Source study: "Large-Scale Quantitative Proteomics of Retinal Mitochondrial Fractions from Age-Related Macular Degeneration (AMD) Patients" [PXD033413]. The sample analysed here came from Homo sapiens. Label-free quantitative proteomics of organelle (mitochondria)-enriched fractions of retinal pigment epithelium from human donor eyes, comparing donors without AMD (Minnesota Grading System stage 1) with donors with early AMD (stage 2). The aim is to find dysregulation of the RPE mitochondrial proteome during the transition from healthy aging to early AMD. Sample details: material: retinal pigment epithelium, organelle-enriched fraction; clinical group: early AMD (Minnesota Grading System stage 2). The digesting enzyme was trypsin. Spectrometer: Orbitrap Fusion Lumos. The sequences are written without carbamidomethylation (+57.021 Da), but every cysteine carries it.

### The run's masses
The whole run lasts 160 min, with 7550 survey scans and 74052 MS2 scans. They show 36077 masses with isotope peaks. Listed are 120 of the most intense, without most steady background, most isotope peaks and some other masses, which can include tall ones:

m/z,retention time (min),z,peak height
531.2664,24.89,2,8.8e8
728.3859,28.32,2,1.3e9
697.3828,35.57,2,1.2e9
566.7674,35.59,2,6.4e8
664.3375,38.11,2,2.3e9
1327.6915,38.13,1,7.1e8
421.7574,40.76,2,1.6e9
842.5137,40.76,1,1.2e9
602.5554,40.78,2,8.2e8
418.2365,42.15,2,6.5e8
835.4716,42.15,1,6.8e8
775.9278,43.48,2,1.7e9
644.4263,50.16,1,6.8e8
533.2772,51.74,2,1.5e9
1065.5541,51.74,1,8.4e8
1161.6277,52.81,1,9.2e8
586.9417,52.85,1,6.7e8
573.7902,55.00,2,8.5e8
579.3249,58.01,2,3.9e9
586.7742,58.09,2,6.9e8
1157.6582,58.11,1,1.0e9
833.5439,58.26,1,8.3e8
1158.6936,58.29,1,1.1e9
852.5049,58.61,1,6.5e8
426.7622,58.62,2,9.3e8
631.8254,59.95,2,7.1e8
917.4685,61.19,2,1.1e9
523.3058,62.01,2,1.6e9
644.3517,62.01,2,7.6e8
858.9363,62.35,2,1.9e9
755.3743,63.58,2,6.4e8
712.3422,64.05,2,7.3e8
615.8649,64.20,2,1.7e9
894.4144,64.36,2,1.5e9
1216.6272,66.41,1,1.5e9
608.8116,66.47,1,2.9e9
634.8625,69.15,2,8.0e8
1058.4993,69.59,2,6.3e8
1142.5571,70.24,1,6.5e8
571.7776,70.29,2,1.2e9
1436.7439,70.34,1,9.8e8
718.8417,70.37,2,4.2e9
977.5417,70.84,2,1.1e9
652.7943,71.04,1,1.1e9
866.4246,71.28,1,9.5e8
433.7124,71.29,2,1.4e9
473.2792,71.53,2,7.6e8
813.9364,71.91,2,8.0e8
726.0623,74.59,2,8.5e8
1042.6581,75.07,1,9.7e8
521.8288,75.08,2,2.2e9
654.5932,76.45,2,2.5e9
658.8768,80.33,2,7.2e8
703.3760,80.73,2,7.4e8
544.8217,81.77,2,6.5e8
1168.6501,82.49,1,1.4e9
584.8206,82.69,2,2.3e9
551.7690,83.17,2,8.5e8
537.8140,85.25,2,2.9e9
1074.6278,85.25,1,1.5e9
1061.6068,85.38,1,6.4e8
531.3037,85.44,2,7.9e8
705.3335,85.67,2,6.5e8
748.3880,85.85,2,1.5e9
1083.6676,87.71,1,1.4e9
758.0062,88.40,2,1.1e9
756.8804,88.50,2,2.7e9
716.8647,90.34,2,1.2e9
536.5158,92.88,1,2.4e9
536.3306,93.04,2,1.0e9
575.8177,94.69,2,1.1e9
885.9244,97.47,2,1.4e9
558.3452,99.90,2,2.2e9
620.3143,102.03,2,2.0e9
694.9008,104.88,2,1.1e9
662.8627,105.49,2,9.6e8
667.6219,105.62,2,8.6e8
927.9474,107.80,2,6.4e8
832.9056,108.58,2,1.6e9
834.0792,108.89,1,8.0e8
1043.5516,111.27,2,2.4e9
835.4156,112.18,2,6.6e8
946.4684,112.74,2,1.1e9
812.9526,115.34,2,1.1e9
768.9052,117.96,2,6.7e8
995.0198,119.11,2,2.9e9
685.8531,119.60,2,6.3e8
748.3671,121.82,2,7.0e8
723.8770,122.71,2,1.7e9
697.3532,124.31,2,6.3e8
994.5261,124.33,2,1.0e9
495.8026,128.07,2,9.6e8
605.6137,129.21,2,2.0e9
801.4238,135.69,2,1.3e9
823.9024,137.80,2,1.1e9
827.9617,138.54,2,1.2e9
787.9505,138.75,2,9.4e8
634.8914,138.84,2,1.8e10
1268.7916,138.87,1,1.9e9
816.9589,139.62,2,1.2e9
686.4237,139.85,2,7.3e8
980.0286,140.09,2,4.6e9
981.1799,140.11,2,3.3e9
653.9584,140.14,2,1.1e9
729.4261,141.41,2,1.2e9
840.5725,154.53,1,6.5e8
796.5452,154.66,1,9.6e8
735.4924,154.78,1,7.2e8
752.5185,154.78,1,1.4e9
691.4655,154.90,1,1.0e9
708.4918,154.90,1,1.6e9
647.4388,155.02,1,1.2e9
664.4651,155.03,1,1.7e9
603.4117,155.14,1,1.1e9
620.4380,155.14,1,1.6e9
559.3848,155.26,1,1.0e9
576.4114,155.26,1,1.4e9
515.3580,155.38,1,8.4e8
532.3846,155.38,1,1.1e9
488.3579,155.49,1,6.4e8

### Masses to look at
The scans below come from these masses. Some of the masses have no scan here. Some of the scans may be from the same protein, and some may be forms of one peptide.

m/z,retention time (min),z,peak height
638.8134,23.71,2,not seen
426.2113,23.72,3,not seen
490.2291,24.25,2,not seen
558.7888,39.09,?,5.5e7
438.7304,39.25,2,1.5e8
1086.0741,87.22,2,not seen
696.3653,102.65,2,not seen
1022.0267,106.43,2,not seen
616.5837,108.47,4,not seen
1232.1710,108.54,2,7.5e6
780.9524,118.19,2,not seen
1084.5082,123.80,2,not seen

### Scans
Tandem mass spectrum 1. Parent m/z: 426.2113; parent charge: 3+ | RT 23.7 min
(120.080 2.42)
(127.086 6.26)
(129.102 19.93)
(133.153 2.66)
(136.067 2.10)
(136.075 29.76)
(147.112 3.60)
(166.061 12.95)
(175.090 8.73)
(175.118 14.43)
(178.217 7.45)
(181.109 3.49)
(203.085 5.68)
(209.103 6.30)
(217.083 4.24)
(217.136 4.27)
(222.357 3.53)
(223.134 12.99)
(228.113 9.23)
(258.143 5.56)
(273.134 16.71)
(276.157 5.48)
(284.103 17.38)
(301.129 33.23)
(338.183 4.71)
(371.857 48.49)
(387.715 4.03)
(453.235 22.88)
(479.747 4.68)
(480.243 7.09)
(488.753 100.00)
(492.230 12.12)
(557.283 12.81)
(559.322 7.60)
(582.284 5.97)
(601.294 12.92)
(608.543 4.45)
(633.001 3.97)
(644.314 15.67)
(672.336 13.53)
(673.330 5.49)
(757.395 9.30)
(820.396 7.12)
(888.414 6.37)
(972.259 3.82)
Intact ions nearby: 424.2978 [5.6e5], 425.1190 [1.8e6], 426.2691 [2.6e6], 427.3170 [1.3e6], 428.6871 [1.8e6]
Peak labels: 488.753 is y(8)++, 371.857 is y(9)+++, 301.129 is b(2), 136.075 is imm(Y), 453.235 is y(7)++, 273.134 is a(2), 644.314 is y(5)-NH3, 175.118 is y(1), 223.134 is y(3)++, 557.283 is y(9)++, 757.395 is y(6)-NH3, 175.090 is internal-AM-CO, 480.243 is y(8)-NH3++, 209.103 is internal-HA, 203.085 is internal-AM, 479.747 is y(8)-H2O++, 217.083 is internal-SE, 387.715 is y(6)++, 181.109 is internal-HA-CO
Candidates:
- YHAMISENRR, 99%
Protein: Coiled-coil domain-containing protein 127 (CCDC127, Q96BQ5)

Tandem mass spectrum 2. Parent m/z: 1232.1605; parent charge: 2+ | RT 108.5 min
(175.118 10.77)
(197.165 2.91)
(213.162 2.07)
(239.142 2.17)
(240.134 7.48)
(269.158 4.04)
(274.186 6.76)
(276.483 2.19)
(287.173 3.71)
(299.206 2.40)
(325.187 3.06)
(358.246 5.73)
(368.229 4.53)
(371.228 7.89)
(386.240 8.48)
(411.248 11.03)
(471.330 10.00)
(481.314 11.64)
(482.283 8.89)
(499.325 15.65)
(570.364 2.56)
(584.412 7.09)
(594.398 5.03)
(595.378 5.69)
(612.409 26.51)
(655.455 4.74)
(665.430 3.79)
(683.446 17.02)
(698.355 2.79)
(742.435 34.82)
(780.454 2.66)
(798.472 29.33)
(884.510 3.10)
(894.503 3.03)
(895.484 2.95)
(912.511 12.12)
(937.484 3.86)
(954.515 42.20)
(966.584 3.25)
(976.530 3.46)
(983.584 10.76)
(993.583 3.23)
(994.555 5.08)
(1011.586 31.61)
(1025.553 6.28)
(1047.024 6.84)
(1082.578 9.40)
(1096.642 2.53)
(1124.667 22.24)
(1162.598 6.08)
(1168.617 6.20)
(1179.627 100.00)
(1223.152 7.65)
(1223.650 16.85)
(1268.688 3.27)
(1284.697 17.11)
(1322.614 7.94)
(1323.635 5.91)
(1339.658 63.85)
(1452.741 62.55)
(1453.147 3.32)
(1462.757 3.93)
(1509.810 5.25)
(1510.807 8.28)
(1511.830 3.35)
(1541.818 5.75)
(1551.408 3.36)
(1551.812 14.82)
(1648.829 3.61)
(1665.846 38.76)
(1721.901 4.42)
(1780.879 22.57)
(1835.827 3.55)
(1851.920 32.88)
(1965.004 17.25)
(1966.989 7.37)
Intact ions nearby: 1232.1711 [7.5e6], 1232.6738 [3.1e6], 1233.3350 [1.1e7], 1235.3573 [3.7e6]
Peak labels: 1179.627 is y(11), 1339.658 is y(12), 1452.741 is y(13), 954.515 is y(8), 1665.846 is y(15), 742.435 is y(6), 1851.920 is y(17), 1011.586 is b(10), 798.472 is b(8), 612.409 is b(6), 1780.879 is y(16), 1124.667 is b(11), 1965.004 is y(18), 1284.697 is b(12), 683.446 is b(7), 1223.650 is parent-NH3++, 499.325 is b(5), 1551.812 is y(14), 912.511 is b(9), 481.314 is b(5)-H2O, 411.248 is y(3), 175.118 is y(1), 983.584 is a(10), 471.330 is a(5), 1082.578 is y(10), 482.283 is y(4), 386.240 is b(4), 1510.807 is b(15) 13C, 371.228 is internal-GTVL, 1223.152 is parent-H2O++, 584.412 is a(6), 274.186 is y(2), 1025.553 is y(9), 1162.598 is y(11)-NH3, 358.246 is a(4), 1509.810 is b(15), 994.555 is b(10)-NH3, 594.398 is b(6)-H2O, 655.455 is a(7), 368.229 is b(4)-H2O, 1721.901 is b(17), 269.158 is b(3)-H2O, 937.484 is y(8)-NH3, 665.430 is b(7)-H2O, 287.173 is b(3), 1648.829 is y(15)-NH3, 894.503 is b(9)-H2O, 895.484 is b(9)-NH3
Candidates:
- KGTVLLADNVICPGAPDFLAHVR, 99%
Protein: Catechol O-methyltransferase (COMT, P21964)

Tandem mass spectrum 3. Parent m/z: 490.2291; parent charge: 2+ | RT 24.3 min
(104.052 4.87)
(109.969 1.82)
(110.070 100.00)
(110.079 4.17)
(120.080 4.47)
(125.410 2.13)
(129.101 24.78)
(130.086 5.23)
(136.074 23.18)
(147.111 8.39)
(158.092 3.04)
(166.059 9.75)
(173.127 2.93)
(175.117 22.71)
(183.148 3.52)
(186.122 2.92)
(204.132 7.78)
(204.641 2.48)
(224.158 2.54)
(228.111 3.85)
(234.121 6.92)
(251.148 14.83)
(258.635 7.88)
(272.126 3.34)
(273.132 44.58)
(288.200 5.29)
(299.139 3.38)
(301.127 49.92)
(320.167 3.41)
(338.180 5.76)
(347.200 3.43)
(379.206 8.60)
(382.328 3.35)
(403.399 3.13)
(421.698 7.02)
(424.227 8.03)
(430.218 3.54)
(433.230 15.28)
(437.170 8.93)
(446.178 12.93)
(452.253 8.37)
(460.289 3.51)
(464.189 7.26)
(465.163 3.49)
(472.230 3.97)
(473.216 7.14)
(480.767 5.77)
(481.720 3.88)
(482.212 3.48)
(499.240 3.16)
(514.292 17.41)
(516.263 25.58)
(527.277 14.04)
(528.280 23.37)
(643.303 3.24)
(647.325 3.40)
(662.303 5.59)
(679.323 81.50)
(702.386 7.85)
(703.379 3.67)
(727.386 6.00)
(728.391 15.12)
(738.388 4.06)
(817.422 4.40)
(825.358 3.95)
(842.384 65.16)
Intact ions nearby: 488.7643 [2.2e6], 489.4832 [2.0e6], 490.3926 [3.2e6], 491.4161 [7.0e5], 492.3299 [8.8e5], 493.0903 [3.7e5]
Peak labels: 110.070 is imm(H), 679.323 is y(5), 842.384 is y(6), 301.127 is b(2), 273.132 is a(2), 516.263 is y(4), 136.074 is imm(Y), 175.117 is y(1), 446.178 is b(3)-H2O, 379.206 is y(3), 258.635 is y(4)++, 464.189 is b(3), 421.698 is y(6)++, 662.303 is y(5)-NH3, 120.080 is imm(F), 825.358 is y(6)-NH3, 499.240 is y(4)-NH3, 158.092 is y(1)-NH3
Candidates:
- HYYHGFR, 99%
Protein: Mitochondrial proton/calcium exchanger protein (LETM1, O95202)

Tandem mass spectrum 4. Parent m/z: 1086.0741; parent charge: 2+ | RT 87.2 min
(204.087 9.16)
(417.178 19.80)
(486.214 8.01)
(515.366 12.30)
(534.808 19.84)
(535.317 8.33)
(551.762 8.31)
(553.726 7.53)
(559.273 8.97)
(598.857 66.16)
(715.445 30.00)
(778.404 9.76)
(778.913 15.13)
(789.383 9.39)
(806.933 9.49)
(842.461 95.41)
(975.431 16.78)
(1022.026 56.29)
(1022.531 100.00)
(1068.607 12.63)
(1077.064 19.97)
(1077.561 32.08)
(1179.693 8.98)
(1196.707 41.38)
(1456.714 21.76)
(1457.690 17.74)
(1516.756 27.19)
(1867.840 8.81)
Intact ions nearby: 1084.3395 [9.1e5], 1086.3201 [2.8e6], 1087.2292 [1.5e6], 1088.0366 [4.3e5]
Peak labels: 842.461 is y(15)++, 598.857 is y(10)++, 1196.707 is y(10), 1077.561 is parent-NH3++, 715.445 is y(6), 1456.714 is b(14), 1077.064 is parent-H2O++, 417.178 is internal-PGFD, 975.431 is b(10), 515.366 is y(4), 1179.693 is y(10)-NH3, 559.273 is b(6)
Candidates:
- GTITDAPGFDPLRDAEVLRK, 90%
Protein: Annexin A11 (ANXA11, P50995)

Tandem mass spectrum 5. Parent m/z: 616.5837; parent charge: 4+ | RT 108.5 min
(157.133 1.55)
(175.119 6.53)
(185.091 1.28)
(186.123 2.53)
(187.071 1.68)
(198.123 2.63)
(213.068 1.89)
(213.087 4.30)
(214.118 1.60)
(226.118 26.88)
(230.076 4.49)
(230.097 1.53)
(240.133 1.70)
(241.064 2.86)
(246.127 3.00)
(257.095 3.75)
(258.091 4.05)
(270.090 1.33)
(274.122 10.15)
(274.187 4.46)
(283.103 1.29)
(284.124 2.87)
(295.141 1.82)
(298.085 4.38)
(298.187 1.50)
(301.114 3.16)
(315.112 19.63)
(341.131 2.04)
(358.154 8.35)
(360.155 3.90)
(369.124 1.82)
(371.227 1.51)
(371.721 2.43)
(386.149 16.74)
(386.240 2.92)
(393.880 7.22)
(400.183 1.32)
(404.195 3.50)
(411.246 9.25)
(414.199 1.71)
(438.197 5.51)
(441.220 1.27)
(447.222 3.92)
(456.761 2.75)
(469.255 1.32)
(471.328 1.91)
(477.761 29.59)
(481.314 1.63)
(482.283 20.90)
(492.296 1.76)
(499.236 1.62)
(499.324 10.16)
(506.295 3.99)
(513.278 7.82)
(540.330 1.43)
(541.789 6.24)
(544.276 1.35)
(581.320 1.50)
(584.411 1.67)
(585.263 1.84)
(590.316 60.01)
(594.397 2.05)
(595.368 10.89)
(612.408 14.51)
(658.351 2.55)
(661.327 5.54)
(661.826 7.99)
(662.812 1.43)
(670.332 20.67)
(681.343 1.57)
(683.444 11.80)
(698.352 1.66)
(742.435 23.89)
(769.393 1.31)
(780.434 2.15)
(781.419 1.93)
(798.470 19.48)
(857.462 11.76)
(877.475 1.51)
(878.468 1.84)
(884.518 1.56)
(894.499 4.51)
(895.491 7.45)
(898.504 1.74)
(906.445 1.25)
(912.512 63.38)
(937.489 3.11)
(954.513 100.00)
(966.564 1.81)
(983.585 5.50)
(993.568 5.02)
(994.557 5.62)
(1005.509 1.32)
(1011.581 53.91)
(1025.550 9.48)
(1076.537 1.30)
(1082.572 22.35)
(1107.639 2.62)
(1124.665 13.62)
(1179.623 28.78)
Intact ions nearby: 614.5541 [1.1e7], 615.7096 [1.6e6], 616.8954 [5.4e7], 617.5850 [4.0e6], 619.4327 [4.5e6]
The same neutral mass as scan 2, in a different charge state and at about the same time. Recurring here: that scan's y(2), y(3), y(4), y(6), y(8), y(9), y(10) and y(11).
Peak labels: 954.513 is y(8), 912.512 is b(9), 590.316 is y(11)++, 1011.581 is b(10), 477.761 is y(8)++, 1179.623 is y(11), 226.118 is internal-PGA, 742.435 is y(6), 1082.572 is y(10), 482.283 is y(4), 670.332 is y(12)++, 315.112 is internal-CPG, 798.470 is b(8), 386.149 is internal-CPGA, 612.408 is b(6), 1124.665 is b(11), 683.444 is b(7), 857.462 is y(7), 595.368 is y(5), 499.324 is b(5), 274.122 is internal-IC, 1025.550 is y(9), 411.246 is y(3), 661.826 is y(12)-H2O++ 13C, 513.278 is y(9)++, 895.491 is b(9)-NH3, 393.880 is y(11)+++, 175.119 is y(1), 541.789 is y(10)++, 994.557 is b(10)-NH3, 661.327 is y(12)-H2O++, 438.197 is internal-PGAPD, 983.585 is a(10), 993.568 is b(10)-H2O, 894.499 is b(9)-H2O, 230.076 is internal-DN, 274.187 is y(2), 213.087 is internal-PD, 258.091 is internal-CP, 506.295 is b(10)++, 447.222 is y(12)+++, 360.155 is internal-PDF, 301.114 is internal-ADN, 937.489 is y(8)-NH3, 246.127 is internal-IC-CO, 386.240 is b(4), 284.124 is internal-APD, 456.761 is b(9)++, 1107.639 is b(11)-NH3, 186.123 is b(2), 371.721 is y(6)++, 594.397 is b(6)-H2O, 471.328 is a(5), 585.263 is internal-PGAPDF, 414.199 is internal-LADN, 187.071 is internal-AD, 584.411 is a(6), 481.314 is b(5)-H2O, 214.118 is internal-NV, 884.518 is a(9), 230.097 is internal-CP-CO, 371.227 is internal-GTVL, 298.187 is y(5)++, 544.276 is internal-PDFLA, 400.183 is internal-ADNV, 469.255 is internal-FLAH, 185.091 is internal-PD-CO
Candidates:
- KGTVLLADNVICPGAPDFLAHVR, 99%
Protein: Catechol O-methyltransferase (COMT, P21964)

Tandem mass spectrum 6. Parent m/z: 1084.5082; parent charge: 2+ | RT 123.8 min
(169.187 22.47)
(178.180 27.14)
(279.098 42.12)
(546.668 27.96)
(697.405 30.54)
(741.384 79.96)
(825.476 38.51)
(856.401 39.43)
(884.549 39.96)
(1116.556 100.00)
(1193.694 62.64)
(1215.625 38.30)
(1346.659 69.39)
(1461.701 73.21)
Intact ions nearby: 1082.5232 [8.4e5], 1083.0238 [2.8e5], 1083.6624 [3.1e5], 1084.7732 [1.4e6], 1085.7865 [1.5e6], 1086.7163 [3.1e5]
Peak labels: 1116.556 is y(8), 741.384 is y(5), 1461.701 is y(11), 1346.659 is y(10), 279.098 is b(2), 856.401 is y(6), 1215.625 is y(9)
Candidates:
- YDVDTLDMVFLDHWKDR, 90%
Protein: Catechol O-methyltransferase (COMT, P21964)

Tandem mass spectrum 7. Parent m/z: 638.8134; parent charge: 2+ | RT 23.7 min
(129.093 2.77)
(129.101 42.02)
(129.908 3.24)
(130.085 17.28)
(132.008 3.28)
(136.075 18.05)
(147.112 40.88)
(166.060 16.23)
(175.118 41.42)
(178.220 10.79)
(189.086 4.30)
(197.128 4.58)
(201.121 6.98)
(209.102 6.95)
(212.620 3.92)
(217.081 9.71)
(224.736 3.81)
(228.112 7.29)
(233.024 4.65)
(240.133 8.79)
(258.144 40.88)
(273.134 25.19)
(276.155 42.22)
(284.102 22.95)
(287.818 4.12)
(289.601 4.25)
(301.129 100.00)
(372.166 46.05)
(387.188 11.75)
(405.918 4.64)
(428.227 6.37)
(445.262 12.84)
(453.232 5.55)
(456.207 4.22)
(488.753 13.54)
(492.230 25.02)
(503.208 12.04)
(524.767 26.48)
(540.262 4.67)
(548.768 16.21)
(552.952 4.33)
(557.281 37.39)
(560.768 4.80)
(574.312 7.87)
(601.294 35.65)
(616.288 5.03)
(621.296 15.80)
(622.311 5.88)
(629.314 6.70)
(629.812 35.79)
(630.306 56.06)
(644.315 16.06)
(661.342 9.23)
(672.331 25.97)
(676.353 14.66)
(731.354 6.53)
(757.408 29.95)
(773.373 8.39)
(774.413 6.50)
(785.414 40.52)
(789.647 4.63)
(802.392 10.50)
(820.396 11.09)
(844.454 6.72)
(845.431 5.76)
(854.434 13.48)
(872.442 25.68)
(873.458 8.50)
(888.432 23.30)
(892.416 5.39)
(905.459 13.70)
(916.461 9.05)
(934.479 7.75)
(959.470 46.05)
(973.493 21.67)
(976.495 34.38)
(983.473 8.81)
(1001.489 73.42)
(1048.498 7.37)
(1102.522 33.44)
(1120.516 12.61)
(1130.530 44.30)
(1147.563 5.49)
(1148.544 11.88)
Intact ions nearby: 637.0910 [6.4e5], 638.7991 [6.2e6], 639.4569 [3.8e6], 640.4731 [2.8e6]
The same neutral mass as scan 1, in a different charge state and at about the same time. Shared peaks include that scan's b(2), y(1), y(7)++, y(8)++ and y(9)++.
Peak labels: 301.129 is b(2), 630.306 is parent-NH3++, 372.166 is b(3), 959.470 is y(8)-NH3, 175.118 is y(1), 557.281 is y(9)++, 629.812 is parent-H2O++, 976.495 is y(8), 1102.522 is b(9), 273.134 is a(2), 888.432 is y(7)-NH3, 136.075 is imm(Y), 548.768 is y(9)-NH3++, 644.315 is y(5)-NH3, 905.459 is y(7), 488.753 is y(8)++, 445.262 is y(3), 503.208 is b(4), 217.081 is internal-SE, 661.342 is y(5), 574.312 is y(4), 201.121 is internal-IS, 209.102 is internal-HA, 774.413 is y(6), 453.232 is y(7)++, 616.288 is b(5), 189.086 is internal-SE-CO
Candidates:
- YHAMISENRR, 99%
Protein: Coiled-coil domain-containing protein 127 (CCDC127, Q96BQ5)

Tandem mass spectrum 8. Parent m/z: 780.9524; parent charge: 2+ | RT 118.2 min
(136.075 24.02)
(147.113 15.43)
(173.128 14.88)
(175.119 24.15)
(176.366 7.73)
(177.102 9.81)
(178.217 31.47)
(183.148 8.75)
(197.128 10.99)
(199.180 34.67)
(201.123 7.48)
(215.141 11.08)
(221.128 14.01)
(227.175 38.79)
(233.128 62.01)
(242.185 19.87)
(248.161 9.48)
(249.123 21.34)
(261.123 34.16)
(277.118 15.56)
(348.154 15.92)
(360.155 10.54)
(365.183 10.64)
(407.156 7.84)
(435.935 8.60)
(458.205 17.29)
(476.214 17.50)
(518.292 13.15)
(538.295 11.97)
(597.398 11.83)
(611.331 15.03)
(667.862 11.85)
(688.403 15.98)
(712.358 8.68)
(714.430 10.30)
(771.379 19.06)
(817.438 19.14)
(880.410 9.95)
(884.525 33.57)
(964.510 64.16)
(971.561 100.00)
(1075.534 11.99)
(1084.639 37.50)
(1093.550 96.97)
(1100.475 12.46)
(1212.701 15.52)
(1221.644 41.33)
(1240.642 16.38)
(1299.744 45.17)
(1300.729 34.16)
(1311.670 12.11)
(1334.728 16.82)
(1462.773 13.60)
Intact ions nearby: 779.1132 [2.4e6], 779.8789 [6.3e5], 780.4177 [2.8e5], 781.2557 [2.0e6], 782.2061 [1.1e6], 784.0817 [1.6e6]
Peak labels: 1093.550 is y(9), 964.510 is y(8), 1221.644 is y(10), 227.175 is b(2), 199.180 is a(2), 175.119 is y(1), 817.438 is y(7), 1334.728 is y(11), 688.403 is y(6), 348.154 is internal-FEA, 611.331 is y(10)++, 518.292 is y(4), 1075.534 is y(9)-H2O, 667.862 is y(11)++, 597.398 is b(5)
Candidates:
- LLLKEFEAVLTER, 99%
Protein: Coiled-coil domain-containing protein 127 (CCDC127, Q96BQ5)

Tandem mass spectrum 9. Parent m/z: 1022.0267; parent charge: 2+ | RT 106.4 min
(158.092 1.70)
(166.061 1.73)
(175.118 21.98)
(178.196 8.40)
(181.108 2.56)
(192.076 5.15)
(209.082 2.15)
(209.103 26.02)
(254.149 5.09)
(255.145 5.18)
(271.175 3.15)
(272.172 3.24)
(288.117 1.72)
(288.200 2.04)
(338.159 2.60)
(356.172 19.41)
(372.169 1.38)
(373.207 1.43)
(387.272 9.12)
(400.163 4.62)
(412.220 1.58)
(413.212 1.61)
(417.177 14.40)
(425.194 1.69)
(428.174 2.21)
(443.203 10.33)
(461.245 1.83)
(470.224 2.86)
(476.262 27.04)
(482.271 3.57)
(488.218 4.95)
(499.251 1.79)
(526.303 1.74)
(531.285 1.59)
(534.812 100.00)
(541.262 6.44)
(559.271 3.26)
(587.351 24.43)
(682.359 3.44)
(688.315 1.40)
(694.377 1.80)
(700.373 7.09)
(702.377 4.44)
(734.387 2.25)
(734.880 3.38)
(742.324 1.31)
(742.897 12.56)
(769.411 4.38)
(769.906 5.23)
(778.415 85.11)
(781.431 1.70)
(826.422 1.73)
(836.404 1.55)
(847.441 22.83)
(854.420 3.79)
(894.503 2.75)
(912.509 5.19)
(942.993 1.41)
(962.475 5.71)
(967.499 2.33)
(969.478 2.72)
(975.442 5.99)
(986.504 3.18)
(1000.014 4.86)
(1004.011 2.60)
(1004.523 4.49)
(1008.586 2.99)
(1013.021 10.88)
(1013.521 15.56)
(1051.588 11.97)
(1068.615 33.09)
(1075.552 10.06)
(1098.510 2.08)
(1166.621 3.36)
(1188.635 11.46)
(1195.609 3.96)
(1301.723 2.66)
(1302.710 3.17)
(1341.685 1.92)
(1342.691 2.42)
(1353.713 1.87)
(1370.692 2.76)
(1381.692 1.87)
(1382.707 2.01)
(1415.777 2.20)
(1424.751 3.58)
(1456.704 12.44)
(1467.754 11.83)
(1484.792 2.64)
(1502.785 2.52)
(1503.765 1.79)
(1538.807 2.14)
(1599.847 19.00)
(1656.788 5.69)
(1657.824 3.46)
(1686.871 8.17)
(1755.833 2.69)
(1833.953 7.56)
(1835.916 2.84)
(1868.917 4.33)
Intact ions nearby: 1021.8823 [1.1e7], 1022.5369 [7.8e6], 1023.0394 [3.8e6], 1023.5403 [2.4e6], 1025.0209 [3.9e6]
Relative to scan 4, the neutral mass is about 128.09 Da lighter. Shared peaks include scan 4's b(6), b(10) and b(14). Moved by the same mass, divided by the ion's charge: that scan's y(4) to 387.272 (y(3) here), y(6) to 587.351 (y(5) here), y(10) to 1068.615 (y(9) here), y(10)++ to 534.812 (y(9)++ here), y(15)++ to 778.415 (y(14)++ here).
Peak labels: 534.812 is y(9)++, 778.415 is y(14)++, 1068.615 is y(9), 587.351 is y(5), 175.118 is y(1), 1013.521 is parent-NH3++, 417.177 is internal-PGFD, 742.897 is y(13)++, 1456.704 is b(14), 1051.588 is y(9)-NH3, 1467.754 is y(13)-NH3, 1013.021 is parent-H2O++, 387.272 is y(3), 541.262 is b(6)-H2O, 975.442 is b(10), 1656.788 is b(16), 769.906 is y(14)-NH3++, 254.149 is b(3)-H2O, 702.377 is y(6), 769.411 is y(14)-H2O++, 482.271 is internal-DPLR, 1166.621 is y(10)-NH3, 559.271 is b(6), 271.175 is y(2)-NH3, 470.224 is b(5)-H2O, 1484.792 is y(13), 1342.691 is b(13) 13C, 734.387 is y(13)-NH3++, 1538.807 is y(14)-NH3, 288.200 is y(2), 1341.685 is b(13), 526.303 is y(9)-NH3++, 288.117 is internal-TDA, 158.092 is y(1)-NH3, 373.207 is b(4), 942.993 is y(17)++
Candidates:
- GTITDAPGFDPLRDAEVLR, 99%
Protein: Annexin A11 (ANXA11, P50995)

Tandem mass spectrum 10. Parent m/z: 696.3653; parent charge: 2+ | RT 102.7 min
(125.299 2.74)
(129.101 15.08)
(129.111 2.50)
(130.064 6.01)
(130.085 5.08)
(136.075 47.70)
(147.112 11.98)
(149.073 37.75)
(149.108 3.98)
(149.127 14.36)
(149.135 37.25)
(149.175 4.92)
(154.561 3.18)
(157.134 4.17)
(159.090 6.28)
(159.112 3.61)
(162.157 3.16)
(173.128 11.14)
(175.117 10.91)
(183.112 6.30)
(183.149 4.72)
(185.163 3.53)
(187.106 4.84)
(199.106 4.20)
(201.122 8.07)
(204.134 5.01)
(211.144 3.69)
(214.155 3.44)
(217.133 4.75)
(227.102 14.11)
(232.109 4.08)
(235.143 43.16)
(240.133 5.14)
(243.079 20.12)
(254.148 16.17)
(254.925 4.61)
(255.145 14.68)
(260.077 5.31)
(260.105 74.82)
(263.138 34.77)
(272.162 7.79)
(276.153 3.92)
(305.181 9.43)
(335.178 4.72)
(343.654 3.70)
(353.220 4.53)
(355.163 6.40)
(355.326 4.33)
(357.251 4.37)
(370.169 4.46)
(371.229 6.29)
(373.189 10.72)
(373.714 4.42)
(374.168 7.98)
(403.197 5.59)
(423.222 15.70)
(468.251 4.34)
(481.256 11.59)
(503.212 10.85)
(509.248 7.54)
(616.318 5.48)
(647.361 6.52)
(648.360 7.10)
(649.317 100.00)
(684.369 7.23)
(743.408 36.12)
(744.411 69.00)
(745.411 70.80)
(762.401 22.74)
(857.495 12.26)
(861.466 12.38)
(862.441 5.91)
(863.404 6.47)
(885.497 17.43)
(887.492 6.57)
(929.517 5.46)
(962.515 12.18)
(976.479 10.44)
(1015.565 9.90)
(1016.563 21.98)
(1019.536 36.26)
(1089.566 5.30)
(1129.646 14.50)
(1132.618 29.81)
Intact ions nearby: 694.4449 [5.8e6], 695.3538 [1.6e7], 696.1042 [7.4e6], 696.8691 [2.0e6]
Peak labels: 649.317 is y(5), 260.105 is b(2), 1019.536 is y(9), 743.408 is b(7), 1132.618 is y(10), 762.401 is y(6), 243.079 is b(2)-NH3, 423.222 is y(3), 129.101 is y(1)-H2O, 861.466 is y(7), 962.515 is y(8), 147.112 is y(1), 503.212 is internal-PEFE, 373.189 is b(3), 374.168 is internal-PEF, 371.229 is internal-LGTV, 130.085 is y(1)-NH3, 232.109 is a(2), 276.153 is y(2)
Candidates:
- MQLGTVLPEFEK, 99%
Protein: Solute carrier family 25 member 16 (SLC25A16, P16260)

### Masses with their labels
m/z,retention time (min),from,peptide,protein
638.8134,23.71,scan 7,YHAMISENRR,CCDC127
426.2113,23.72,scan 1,YHAMISENRR,CCDC127
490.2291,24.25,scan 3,HYYHGFR,LETM1
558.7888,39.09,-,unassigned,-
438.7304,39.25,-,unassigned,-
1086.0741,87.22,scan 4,GTITDAPGFDPLRDAEVLRK,ANXA11
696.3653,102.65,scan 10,MQLGTVLPEFEK,SLC25A16
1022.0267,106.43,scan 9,GTITDAPGFDPLRDAEVLR,ANXA11
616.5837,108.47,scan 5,KGTVLLADNVICPGAPDFLAHVR,COMT
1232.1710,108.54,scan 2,KGTVLLADNVICPGAPDFLAHVR,COMT
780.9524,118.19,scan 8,LLLKEFEAVLTER,CCDC127
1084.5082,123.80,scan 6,YDVDTLDMVFLDHWKDR,COMT

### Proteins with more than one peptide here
- Scans 1, 7 and 8: 2 peptides of Coiled-coil domain-containing protein 127 (CCDC127, Q96BQ5). These scans cover residues 74-83 and 157-169 of its 260 residues.
- Scans 2, 5 and 6: 2 peptides of Catechol O-methyltransferase (COMT, P21964). These scans cover residues 180-196 and 212-234 of its 271 residues.
- Scans 4 and 9: 2 peptides of Annexin A11 (ANXA11, P50995). These scans cover residues 192-211 of its 505 residues.